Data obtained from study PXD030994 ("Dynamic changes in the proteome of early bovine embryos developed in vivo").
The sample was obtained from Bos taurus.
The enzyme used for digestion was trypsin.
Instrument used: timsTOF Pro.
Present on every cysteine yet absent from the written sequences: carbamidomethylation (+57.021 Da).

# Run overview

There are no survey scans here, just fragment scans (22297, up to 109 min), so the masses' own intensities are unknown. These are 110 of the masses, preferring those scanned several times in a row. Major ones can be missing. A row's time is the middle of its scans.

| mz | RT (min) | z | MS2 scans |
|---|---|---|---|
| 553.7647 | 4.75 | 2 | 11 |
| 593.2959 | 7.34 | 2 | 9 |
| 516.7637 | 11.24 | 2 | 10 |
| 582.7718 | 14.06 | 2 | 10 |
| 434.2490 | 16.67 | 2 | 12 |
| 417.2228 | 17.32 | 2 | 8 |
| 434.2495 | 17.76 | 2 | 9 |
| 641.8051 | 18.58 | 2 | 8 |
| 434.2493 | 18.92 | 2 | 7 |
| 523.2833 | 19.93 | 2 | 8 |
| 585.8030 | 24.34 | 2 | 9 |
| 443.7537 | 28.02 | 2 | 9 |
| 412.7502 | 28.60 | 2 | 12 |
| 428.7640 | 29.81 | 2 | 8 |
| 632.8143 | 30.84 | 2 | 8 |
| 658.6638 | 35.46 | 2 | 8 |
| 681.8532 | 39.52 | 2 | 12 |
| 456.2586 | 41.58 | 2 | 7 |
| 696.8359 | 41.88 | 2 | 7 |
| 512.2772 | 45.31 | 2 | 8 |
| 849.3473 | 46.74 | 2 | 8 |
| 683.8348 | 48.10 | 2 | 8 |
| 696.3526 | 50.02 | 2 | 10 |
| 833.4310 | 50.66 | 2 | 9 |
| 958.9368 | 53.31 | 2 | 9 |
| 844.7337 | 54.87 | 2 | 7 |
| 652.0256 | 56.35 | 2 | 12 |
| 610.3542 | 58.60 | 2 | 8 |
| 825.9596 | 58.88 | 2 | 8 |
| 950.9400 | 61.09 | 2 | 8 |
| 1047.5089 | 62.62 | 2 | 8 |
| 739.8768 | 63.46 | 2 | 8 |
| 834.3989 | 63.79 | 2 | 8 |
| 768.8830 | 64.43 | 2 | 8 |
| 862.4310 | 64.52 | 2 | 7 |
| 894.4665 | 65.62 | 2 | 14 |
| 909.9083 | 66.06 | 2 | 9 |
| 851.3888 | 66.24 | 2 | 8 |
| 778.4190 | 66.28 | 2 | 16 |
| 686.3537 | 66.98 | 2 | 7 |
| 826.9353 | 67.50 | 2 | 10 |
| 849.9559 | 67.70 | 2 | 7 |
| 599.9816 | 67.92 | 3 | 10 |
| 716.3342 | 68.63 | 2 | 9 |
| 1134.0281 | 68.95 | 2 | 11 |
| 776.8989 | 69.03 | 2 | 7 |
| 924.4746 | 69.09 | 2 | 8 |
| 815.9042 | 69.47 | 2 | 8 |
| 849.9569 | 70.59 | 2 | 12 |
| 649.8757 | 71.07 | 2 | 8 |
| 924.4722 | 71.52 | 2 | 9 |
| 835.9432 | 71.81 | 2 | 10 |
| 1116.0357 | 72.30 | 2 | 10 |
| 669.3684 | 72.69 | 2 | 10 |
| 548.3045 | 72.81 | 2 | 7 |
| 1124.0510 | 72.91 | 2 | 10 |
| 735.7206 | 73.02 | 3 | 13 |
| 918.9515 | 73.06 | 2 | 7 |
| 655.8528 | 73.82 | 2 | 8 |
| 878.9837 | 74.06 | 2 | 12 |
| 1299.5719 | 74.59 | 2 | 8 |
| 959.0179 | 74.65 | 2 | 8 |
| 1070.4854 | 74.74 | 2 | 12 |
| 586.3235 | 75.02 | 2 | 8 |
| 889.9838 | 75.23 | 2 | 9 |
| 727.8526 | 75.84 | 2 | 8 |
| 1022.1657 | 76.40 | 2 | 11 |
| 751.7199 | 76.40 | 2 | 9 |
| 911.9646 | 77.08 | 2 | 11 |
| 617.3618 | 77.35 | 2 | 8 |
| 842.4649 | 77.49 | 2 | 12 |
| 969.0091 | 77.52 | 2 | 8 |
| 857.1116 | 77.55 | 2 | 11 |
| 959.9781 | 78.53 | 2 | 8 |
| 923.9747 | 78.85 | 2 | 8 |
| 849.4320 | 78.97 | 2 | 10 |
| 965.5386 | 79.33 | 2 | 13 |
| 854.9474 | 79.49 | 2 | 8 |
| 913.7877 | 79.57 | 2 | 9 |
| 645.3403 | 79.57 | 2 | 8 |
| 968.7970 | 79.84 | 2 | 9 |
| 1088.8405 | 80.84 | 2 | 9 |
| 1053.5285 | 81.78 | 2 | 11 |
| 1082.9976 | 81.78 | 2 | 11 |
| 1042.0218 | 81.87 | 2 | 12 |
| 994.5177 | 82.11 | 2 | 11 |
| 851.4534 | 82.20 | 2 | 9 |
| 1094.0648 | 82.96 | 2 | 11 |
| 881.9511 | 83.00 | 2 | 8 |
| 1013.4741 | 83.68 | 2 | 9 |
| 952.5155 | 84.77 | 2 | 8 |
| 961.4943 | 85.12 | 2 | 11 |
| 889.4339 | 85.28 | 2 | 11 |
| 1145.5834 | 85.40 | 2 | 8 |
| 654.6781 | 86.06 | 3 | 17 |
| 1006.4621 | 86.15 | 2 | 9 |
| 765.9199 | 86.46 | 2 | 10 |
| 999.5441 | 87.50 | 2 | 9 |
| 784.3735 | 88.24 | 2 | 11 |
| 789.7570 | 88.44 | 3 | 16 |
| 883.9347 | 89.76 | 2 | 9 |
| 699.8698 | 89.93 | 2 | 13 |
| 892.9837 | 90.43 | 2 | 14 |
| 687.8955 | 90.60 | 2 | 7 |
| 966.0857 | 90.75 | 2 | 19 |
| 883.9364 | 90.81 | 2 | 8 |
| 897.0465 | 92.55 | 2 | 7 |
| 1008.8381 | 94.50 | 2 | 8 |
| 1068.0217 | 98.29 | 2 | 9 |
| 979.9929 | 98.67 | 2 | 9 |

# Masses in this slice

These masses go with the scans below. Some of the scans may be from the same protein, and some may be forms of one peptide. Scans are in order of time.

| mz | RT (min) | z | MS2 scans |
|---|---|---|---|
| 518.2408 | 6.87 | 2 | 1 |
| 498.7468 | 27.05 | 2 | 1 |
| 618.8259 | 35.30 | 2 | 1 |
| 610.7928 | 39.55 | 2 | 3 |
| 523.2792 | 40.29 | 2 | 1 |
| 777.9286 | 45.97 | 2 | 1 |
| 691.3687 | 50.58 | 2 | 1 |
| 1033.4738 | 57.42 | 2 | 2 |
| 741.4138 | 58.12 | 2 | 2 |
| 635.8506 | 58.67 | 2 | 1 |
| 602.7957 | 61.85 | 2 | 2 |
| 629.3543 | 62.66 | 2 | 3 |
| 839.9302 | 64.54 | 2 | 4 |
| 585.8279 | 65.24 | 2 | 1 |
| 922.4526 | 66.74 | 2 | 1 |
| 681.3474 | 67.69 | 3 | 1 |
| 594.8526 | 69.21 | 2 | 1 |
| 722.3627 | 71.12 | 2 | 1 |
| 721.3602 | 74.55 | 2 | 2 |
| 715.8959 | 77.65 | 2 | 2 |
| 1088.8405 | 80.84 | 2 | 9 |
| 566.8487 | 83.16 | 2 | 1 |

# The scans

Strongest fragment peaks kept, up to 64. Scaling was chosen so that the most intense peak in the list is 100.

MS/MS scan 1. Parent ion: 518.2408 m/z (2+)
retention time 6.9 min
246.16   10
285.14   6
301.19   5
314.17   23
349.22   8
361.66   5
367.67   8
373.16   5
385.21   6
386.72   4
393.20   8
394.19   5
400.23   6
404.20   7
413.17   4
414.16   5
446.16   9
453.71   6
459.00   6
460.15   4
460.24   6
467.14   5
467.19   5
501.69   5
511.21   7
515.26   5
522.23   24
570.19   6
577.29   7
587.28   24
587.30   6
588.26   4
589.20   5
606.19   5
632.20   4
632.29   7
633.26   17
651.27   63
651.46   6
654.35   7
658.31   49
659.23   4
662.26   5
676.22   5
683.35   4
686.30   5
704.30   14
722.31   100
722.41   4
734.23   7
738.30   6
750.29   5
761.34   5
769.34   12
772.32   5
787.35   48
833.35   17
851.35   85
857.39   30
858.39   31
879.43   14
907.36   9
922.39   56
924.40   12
Assignment: LAEAEEM[Oxidation]AR
Conf.: high
Lower-ranked matches: none
Fragment annotation: 246.16 y2; 393.20 y3; 522.23 y4; 651.27 y5; 722.31 y6; 361.66 y6++; 851.35 y7; 922.39 y8; 314.17 b3; 385.21 b4; 633.26 y5-H2O; 658.31 y6-CH4SO; 704.30 y6-H2O; 787.35 y7-CH4SO; 833.35 y7-H2O; 858.39 y8-CH4SO; 772.32 b7-H2O

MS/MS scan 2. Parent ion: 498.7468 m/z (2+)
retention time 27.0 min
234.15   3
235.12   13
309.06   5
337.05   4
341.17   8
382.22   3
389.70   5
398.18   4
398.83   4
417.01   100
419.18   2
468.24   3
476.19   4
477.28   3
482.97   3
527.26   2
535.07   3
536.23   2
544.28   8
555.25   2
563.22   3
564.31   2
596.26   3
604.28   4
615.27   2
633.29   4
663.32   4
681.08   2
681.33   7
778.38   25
Assignment: AFPHYFSK
Conf.: high
Lower-ranked matches: none
Fragment annotation: 234.15 y2; 544.28 y4; 681.33 y5; 341.17 y5++; 778.38 y6; 389.70 y6++; 663.32 y5-H2O; 398.18 int PHY

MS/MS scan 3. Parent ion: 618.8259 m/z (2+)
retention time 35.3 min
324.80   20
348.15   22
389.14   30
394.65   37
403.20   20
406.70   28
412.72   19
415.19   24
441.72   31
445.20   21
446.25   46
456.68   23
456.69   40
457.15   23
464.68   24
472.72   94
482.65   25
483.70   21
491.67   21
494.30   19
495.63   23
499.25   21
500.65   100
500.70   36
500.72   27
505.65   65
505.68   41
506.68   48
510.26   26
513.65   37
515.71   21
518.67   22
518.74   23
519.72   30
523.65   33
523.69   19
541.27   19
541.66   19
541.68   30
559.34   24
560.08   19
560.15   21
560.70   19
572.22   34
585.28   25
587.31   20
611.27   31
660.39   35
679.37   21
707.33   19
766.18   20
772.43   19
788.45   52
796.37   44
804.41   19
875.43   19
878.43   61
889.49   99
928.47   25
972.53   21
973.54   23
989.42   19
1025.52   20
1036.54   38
Assignment: SLM[Oxidation]TQTLEAVK
Conf.: high
Lower-ranked matches: none
Fragment annotation: 446.25 y4; 559.34 y5; 660.39 y6; 788.45 y7; 889.49 y8; 1036.54 y9; 348.15 b3; 972.53 y9-CH4SO; 510.26 y9-NH3++; 973.54 y9-CH4SO iso1

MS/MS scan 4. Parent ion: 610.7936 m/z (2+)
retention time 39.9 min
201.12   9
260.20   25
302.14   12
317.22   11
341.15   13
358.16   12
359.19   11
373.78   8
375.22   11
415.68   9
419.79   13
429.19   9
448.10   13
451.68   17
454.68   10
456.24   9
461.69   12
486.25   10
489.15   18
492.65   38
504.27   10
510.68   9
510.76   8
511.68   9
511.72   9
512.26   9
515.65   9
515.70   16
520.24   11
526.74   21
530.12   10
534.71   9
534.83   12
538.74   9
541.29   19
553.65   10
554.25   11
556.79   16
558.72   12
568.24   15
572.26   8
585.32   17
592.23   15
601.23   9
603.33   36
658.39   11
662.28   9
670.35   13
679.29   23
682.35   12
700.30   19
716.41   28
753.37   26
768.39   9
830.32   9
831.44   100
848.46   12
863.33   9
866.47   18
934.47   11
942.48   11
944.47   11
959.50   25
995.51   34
Assignment: NM[Oxidation]QDLVEDLK
Conf.: high
Lower-ranked matches: none
Fragment annotation: 260.20 y2; 375.22 y3; 504.27 y4; 603.33 y5; 716.41 y6; 831.44 y7; 959.50 y8; 486.25 y4-H2O; 585.32 y5-H2O; 942.48 y8-NH3; 601.23 b5-NH3; 700.30 b6-NH3; 358.16 int EDL; 456.24 int QDLV

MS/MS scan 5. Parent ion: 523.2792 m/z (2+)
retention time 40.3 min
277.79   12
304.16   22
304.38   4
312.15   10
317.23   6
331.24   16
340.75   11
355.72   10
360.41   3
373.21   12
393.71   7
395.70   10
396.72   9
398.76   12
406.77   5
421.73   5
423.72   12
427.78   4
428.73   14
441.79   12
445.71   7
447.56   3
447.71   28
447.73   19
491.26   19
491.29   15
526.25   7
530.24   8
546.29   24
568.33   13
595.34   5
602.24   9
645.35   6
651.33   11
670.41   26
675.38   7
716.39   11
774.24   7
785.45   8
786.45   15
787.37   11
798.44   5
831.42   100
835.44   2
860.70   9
Assignment: TLDAVLEER
Conf.: high
Lower-ranked matches: none
Fragment annotation: 304.16 y2; 546.29 y4; 645.35 y5; 716.39 y6; 831.42 y7; 312.15 b3-H2O; 595.34 b6-H2O

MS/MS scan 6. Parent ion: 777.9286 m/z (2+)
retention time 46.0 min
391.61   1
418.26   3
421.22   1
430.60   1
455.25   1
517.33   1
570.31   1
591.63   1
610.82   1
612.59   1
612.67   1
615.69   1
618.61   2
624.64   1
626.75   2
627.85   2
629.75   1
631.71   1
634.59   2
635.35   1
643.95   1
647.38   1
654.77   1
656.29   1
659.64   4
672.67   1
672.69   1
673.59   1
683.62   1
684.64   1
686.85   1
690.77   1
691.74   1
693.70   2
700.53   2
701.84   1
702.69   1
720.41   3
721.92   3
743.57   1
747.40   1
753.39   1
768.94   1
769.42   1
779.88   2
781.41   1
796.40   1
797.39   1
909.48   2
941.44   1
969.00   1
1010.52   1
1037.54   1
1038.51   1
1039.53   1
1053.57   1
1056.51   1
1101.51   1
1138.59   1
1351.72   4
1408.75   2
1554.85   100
Assignment: DVAPRQEIEVTLGK
Conf.: fairly high
Lower-ranked matches: none
Fragment annotation: 418.26 y4; 517.33 y5; 635.35 y11++; 720.41 y13++; 796.40 b7; 909.48 b8; 455.25 b8++; 1038.51 b9; 1351.72 b12; 1408.75 b13; 610.82 b11-H2O++; 768.94 parent-H2O++; 769.42 parent-NH3++; 1554.85 parent

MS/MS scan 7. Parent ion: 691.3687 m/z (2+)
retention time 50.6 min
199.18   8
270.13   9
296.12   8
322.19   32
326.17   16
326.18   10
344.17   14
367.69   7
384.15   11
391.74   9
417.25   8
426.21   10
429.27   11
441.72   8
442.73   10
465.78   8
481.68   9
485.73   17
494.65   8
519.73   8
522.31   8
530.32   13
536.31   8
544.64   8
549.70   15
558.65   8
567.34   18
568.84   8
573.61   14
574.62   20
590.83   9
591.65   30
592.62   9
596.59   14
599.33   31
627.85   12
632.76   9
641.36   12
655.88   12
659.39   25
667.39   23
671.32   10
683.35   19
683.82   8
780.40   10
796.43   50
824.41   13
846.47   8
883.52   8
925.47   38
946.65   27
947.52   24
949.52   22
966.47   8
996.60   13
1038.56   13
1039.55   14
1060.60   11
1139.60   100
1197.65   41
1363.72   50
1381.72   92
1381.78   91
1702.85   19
Assignment: ELTLEEHLIER
Conf.: high
Lower-ranked matches: none
Fragment annotation: 417.25 y3; 667.39 y5; 796.43 y6; 925.47 y7; 1038.56 y8; 1139.60 y9; 326.17 b3-H2O
Probably mixed in: AIHLTM[Oxidation]PQLTLK, charge 2, m/z 691.39; its peaks: 322.19 b3; 846.47 y7; 947.52 y8; 1060.60 y9

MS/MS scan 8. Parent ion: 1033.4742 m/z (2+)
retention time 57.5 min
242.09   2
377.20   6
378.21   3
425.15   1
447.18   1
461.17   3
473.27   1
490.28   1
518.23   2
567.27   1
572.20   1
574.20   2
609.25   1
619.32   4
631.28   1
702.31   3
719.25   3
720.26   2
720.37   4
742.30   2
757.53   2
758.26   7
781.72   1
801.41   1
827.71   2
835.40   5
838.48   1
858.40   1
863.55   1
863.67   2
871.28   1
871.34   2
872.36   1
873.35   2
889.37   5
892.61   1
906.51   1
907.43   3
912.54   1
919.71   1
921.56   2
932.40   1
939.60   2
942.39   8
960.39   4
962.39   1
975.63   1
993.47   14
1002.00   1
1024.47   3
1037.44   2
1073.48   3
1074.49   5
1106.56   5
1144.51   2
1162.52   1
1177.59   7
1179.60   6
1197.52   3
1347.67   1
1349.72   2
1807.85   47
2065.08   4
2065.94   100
Assignment: EEPSM[Oxidation]EGLALSADTEITEK
Conf.: high
Lower-ranked matches: none
Fragment annotation: 377.20 y3; 490.28 y4; 619.32 y5; 720.37 y6; 835.40 y7; 993.47 y9; 1106.56 y10; 1177.59 y11; 1347.67 y13; 1807.85 y17; 719.25 b6; 889.37 b8; 960.39 b9; 1073.48 b10; 572.20 b5-H2O; 758.26 b7-H2O; 871.34 b8-H2O; 942.39 b9-H2O; 932.40 a9; 1024.47 parent-H2O++; 2065.94 parent; 461.17 int EPSM[Oxidation]; 631.28 int PSM[Oxidation]EGL

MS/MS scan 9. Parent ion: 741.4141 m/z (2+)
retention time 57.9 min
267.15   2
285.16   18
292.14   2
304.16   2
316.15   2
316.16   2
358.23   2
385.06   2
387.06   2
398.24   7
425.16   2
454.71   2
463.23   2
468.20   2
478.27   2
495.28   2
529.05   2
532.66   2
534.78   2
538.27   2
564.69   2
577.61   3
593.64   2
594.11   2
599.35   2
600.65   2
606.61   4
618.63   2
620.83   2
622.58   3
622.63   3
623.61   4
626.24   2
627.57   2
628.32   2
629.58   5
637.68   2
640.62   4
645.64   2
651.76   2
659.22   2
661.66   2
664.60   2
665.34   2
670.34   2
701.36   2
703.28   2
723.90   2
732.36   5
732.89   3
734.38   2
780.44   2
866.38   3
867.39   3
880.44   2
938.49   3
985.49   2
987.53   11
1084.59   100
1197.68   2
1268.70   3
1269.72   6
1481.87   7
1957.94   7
Assignment: NVALPPETEVTLAK
Conf.: fairly high
Lower-ranked matches: none
Fragment annotation: 987.53 y9; 1084.59 y10; 1197.68 y11; 1268.70 y12; 285.16 b3; 398.24 b4; 267.15 b3-H2O; 478.27 b5-NH3

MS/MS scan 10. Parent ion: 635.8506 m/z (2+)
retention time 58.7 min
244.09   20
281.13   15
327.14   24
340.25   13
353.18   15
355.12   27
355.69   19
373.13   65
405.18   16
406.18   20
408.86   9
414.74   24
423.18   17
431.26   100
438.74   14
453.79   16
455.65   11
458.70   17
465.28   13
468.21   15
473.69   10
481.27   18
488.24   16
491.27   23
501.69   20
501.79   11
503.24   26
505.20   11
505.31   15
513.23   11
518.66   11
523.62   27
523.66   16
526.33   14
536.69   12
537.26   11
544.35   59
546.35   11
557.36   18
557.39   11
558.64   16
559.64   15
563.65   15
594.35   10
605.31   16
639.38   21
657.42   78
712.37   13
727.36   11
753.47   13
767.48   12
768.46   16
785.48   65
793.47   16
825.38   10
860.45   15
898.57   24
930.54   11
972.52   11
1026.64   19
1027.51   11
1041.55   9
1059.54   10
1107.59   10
Assignment: EDQIQLIGNLK
Conf.: high
Lower-ranked matches: none
Fragment annotation: 431.26 y4; 544.35 y5; 657.42 y6; 785.48 y7; 898.57 y8; 1026.64 y9; 373.13 b3; 727.36 b6; 768.46 y7-NH3; 505.31 y9-NH3++; 355.12 b3-H2O; 468.21 b4-H2O

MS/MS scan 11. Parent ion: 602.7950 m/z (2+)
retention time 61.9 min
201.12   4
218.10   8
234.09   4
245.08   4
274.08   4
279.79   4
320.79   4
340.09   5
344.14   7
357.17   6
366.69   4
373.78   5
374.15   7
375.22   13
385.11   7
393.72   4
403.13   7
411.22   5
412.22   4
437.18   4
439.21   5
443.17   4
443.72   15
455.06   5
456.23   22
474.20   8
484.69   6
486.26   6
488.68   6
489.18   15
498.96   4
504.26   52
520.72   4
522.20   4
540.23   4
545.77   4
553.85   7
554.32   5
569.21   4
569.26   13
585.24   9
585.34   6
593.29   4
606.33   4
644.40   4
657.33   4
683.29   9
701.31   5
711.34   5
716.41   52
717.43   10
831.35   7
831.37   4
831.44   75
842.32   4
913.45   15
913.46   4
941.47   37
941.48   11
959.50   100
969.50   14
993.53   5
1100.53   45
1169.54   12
Relative to scan 4, this peptide measures about 16.00 Da lighter. The peaks in common include that scan's y3, y4, y6, y7 and y8.
Assignment: NMQDLVEDLK
Conf.: high
Lower-ranked matches: none
Fragment annotation: 375.22 y3; 504.26 y4; 716.41 y6; 831.44 y7; 959.50 y8; 545.77 y9++; 374.15 b3; 489.18 b4; 486.26 y4-H2O; 941.48 y8-H2O; 585.24 b5-NH3; 245.08 int ED; 344.14 int VED; 357.17 int QDL

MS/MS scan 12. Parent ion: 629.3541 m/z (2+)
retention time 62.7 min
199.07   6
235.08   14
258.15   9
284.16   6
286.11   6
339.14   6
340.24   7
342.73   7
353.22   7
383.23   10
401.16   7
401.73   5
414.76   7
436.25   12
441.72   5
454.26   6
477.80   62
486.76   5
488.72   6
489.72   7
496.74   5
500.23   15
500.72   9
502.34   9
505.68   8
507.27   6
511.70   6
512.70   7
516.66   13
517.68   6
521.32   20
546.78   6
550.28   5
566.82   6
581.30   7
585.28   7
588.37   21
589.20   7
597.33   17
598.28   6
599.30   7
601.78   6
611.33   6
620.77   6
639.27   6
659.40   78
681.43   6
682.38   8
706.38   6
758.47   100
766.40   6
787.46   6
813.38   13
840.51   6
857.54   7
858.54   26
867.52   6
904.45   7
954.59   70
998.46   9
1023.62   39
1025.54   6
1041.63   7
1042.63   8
Assignment: DTSPVVASLLQK
Conf.: high
Lower-ranked matches: none
Fragment annotation: 588.37 y5; 659.40 y6; 758.47 y7; 857.54 y8; 954.59 y9; 477.80 y9++; 1041.63 y10; 521.32 y10++; 401.16 b4; 500.23 b5; 599.30 b6; 258.15 y2-NH3; 840.51 y8-NH3; 1023.62 y10-H2O; 199.07 b2-H2O; 286.11 b3-H2O; 383.23 int SPVV; 454.26 int PVVAS; 1042.63 y10 iso1

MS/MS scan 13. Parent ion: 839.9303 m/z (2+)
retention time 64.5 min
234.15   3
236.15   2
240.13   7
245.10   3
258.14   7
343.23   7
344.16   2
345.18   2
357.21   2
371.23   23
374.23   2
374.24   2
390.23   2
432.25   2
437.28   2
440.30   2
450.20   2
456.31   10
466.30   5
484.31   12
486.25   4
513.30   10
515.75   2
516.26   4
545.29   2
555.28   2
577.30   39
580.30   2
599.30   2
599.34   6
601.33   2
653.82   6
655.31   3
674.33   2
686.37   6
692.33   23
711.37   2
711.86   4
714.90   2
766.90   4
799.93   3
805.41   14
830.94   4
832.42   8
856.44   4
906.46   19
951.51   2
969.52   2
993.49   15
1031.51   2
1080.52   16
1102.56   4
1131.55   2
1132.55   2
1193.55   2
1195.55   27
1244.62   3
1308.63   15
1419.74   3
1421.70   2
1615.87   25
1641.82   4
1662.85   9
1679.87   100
Assignment: GSLLIDSSTIDPM[Oxidation]VSK
Conf.: high
Lower-ranked matches: none
Fragment annotation: 234.15 y2; 577.30 y5; 692.33 y6; 805.41 y7; 906.46 y8; 993.49 y9; 1080.52 y10; 1195.55 y11; 1308.63 y12; 1421.70 y13; 711.37 y13++; 258.14 b3; 371.23 b4; 484.31 b5; 599.34 b6; 686.37 b7; 1102.56 b11; 513.30 y5-CH4SO; 1131.55 y11-CH4SO; 1244.62 y12-CH4SO; 240.13 b3-H2O; 466.30 b5-H2O; 856.44 b9-H2O; 969.52 b10-H2O; 343.23 a4; 456.31 a5; 344.16 int PM[Oxidation]V; 1132.55 y11-CH4SO iso1

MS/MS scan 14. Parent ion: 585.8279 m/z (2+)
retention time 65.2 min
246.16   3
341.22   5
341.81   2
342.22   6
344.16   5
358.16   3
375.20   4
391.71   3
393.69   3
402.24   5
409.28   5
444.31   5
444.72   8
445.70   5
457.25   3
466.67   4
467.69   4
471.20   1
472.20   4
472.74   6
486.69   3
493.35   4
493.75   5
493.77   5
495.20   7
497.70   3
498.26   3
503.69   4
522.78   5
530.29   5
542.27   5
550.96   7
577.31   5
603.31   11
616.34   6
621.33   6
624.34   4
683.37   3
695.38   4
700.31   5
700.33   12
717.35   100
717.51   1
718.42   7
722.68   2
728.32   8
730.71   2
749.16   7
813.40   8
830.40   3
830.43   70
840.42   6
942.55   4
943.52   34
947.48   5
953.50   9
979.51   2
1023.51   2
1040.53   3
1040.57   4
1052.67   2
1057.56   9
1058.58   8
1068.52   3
Assignment: INLLNDLEAR
Conf.: high
Lower-ranked matches: none
Fragment annotation: 246.16 y2; 375.20 y3; 603.31 y5; 717.35 y6; 830.43 y7; 943.52 y8; 1057.56 y9; 341.22 b3; 683.37 b6; 700.33 y6-NH3; 813.40 y7-NH3; 1040.53 y9-NH3; 979.51 b9-NH3; 577.31 parent-NH3++; 358.16 int DLE; 472.20 int NDLE

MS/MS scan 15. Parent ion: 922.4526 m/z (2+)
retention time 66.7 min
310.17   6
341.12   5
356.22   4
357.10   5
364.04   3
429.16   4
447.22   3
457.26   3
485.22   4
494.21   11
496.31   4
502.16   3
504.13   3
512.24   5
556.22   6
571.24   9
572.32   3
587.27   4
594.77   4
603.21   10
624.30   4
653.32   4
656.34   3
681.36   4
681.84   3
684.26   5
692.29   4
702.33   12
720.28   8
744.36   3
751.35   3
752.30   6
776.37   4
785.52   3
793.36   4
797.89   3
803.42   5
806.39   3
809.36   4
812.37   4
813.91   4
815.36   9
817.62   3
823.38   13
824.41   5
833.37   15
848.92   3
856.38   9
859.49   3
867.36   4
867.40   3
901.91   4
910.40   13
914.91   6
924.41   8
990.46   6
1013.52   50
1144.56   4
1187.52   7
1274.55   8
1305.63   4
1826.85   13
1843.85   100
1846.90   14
Assignment: LLELTSNYSPDVSDYK
Conf.: fairly high
Lower-ranked matches: none
Fragment annotation: 310.17 y2; 512.24 y4; 823.38 y7; 910.40 y8; 1187.52 y10; 1274.55 y11; 809.36 y14++; 356.22 b3

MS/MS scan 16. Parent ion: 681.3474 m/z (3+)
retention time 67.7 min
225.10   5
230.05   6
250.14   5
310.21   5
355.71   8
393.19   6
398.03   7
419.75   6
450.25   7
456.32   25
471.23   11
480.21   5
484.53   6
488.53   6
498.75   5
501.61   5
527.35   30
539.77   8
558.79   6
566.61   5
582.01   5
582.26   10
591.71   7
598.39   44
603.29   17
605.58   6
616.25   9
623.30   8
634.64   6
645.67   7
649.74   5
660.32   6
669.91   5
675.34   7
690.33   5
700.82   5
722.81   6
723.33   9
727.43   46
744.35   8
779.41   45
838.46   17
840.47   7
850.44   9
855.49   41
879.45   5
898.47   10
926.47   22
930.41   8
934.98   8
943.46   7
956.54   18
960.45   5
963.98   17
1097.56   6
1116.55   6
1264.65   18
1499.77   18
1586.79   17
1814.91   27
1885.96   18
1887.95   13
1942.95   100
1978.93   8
Assignment: VGADLSHVFCTQEAAPVIK
Conf.: high
Lower-ranked matches: none
Fragment annotation: 456.32 y4; 527.35 y5; 598.39 y6; 727.43 y7; 855.49 y8; 956.54 y9; 558.79 y10++; 1499.77 y13; 1586.79 y14; 850.44 y15++; 1814.91 y16; 1885.96 y17; 1942.95 y18; 779.41 b8; 926.47 b9; 355.71 y7-NH3++; 838.46 y8-NH3; 934.98 y17-NH3++; 675.34 parent-H2O+++; 225.10 int SH; 310.21 int PVI; 471.23 int SHVF

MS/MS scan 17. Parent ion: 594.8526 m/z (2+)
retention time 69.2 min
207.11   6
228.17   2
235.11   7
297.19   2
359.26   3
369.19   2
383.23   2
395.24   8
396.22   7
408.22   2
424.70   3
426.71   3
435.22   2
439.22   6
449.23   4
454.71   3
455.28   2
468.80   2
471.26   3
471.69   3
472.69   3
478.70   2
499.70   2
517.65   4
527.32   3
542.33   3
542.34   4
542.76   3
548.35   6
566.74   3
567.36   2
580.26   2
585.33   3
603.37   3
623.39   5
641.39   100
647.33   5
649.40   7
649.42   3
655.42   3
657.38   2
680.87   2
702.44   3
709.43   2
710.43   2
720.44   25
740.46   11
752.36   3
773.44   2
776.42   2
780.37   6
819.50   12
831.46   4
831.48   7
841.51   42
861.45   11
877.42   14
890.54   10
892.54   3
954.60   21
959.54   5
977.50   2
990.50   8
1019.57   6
Assignment: SFLTVPQGLVK
Conf.: high
Lower-ranked matches: none
Fragment annotation: 359.26 y3; 641.39 y6; 740.46 y7; 841.51 y8; 954.60 y9; 235.11 b2; 449.23 b4; 527.32 y5-NH3; 468.80 y9-H2O++; 542.33 y10-H2O++; 207.11 a2; 396.22 int PQGL

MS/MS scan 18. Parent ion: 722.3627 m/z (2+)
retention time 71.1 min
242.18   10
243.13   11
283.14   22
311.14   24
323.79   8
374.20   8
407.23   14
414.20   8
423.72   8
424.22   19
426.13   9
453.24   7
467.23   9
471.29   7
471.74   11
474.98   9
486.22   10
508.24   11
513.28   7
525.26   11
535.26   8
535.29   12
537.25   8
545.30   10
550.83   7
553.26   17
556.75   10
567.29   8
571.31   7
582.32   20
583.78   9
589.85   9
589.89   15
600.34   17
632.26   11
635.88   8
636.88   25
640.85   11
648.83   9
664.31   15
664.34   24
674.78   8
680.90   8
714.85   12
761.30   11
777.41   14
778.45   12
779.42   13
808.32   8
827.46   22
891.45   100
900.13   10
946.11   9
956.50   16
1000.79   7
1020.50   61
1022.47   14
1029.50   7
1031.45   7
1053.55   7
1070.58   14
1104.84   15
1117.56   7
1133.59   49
Assignment: FYLENLEQM[Oxidation]IK
Conf.: high
Lower-ranked matches: none
Fragment annotation: 407.23 y3; 535.29 y4; 664.34 y5; 777.41 y6; 891.45 y7; 1020.50 y8; 1133.59 y9; 567.29 y9++; 648.83 y10++; 311.14 b2; 424.22 b3; 553.26 b4; 471.29 y4-CH4SO; 956.50 y8-CH4SO; 535.26 b4-H2O; 283.14 a2; 525.26 a4; 243.13 int LE; 486.22 int ENLE

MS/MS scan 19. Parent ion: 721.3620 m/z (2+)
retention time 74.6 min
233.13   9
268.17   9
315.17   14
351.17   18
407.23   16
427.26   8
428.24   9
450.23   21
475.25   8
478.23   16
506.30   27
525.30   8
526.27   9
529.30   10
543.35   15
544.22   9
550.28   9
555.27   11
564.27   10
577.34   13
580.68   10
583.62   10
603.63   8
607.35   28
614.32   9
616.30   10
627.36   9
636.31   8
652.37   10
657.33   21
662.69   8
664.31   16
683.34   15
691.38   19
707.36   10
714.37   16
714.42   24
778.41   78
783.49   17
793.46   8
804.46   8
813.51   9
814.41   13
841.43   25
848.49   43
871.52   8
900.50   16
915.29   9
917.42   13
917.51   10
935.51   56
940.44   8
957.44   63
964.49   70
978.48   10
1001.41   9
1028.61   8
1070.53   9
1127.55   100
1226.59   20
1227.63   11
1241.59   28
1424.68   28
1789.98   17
Assignment: SLNYWSNLLGM[Oxidation]K
Conf.: high
Lower-ranked matches: none
Fragment annotation: 351.17 y3; 577.34 y5; 691.38 y6; 778.41 y7; 964.49 y8; 1127.55 y9; 564.27 y9++; 1241.59 y10; 315.17 b3; 478.23 b4; 664.31 b5; 978.48 b8; 714.42 y7-CH4SO; 555.27 y9-H2O++; 450.23 a4; 636.31 a5

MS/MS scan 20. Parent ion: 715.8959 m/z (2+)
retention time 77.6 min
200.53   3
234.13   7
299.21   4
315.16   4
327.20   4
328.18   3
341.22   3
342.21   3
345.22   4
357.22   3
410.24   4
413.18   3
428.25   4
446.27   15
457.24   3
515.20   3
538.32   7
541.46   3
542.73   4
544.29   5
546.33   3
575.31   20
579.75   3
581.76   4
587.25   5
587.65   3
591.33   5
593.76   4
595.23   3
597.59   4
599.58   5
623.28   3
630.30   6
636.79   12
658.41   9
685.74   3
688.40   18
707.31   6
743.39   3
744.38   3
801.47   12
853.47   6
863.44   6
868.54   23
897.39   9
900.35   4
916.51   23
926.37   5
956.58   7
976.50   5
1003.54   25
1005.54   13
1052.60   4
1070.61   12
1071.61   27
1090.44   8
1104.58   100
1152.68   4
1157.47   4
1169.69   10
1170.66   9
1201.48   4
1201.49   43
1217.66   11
Assignment: AAAITSDILETLGR
Conf.: high
Lower-ranked matches: none
Fragment annotation: 446.27 y4; 575.31 y5; 688.40 y6; 801.47 y7; 916.51 y8; 1003.54 y9; 1104.58 y10; 1217.66 y11; 327.20 b4; 428.25 b5; 630.30 b7; 743.39 b8; 544.29 y10-NH3++; 410.24 b5-H2O; 299.21 a4

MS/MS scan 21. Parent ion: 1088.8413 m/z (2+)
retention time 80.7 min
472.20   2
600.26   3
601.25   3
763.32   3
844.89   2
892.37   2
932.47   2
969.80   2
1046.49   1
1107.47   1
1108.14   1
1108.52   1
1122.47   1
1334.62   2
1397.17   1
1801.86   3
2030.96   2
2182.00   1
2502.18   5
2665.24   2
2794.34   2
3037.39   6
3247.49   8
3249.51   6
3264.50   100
Assignment: not identified

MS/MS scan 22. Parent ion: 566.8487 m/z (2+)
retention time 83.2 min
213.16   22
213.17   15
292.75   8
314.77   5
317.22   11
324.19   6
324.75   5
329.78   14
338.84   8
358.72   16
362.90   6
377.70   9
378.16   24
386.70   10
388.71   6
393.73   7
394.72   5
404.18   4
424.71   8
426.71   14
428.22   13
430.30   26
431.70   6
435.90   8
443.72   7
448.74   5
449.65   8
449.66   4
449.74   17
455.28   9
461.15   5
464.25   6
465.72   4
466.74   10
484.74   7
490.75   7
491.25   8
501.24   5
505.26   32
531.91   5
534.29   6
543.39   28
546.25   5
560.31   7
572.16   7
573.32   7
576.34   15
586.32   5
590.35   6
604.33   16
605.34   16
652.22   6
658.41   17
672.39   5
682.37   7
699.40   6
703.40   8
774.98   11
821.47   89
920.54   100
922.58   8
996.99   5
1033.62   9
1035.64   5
Assignment: VLVYDLLLGK
Conf.: high
Lower-ranked matches: none
Fragment annotation: 317.22 y3; 430.30 y4; 543.39 y5; 658.41 y6; 821.47 y7; 920.54 y8; 1033.62 y9; 213.16 b2; 703.40 b6; 455.28 int DLLL; 491.25 int LVYD; 505.26 int YDLL

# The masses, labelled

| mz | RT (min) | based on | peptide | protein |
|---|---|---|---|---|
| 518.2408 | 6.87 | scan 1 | LAEAEEM[Oxidation]AR | CCAR2 |
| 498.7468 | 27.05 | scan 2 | AFPHYFSK | UQCRQ |
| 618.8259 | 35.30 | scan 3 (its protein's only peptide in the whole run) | SLM[Oxidation]TQTLEAVK | MRPS7 (rests on one peptide) |
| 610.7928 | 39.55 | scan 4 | NM[Oxidation]QDLVEDLK | KRT6B of Homo sapiens (or a close relative), a contaminant |
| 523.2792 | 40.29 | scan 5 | TLDAVLEER | HEATR1 |
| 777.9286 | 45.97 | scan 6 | DVAPRQEIEVTLGK | MAP4 |
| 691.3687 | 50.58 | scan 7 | ELTLEEHLIER | NOC3L |
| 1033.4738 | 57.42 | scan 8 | EEPSM[Oxidation]EGLALSADTEITEK | AKAP12 |
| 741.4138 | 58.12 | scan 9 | NVALPPETEVTLAK | MAP4 |
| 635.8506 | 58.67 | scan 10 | EDQIQLIGNLK | TLN2 |
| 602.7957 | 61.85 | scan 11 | NMQDLVEDLK | KRT6B of Homo sapiens (or a close relative), a contaminant |
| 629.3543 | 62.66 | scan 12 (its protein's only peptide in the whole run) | DTSPVVASLLQK | ARRDC1 (rests on one peptide) |
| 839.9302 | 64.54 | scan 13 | GSLLIDSSTIDPM[Oxidation]VSK | HIBADH |
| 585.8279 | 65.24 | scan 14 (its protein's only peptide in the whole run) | INLLNDLEAR | RAB11FIP4 (rests on one peptide) |
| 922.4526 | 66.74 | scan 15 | LLELTSNYSPDVSDYK | COIL |
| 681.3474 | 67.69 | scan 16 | VGADLSHVFCTQEAAPVIK | NAXD |
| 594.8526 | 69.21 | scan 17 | SFLTVPQGLVK | GLMN |
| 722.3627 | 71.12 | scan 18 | FYLENLEQM[Oxidation]IK | NOC3L |
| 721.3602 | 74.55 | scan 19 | SLNYWSNLLGM[Oxidation]K | GLOD4 |
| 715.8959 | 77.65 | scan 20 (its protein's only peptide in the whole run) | AAAITSDILETLGR | POSTN (rests on one peptide) |
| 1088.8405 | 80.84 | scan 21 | unknown | - |
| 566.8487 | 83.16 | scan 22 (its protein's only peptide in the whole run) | VLVYDLLLGK | NSUN5 (rests on one peptide) |

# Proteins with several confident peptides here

- Scans 6 and 9: 2 peptides of Microtubule-associated protein 4 (MAP4, P36225). These scans cover residues 466-479 and 494-507 of its 1072 residues.
- Scans 7 and 18: 2 peptides of Nucleolar complex protein 3 homolog (NOC3L, A0A3Q1NA56). These scans cover residues 198-208 and 308-318 of its 801 residues.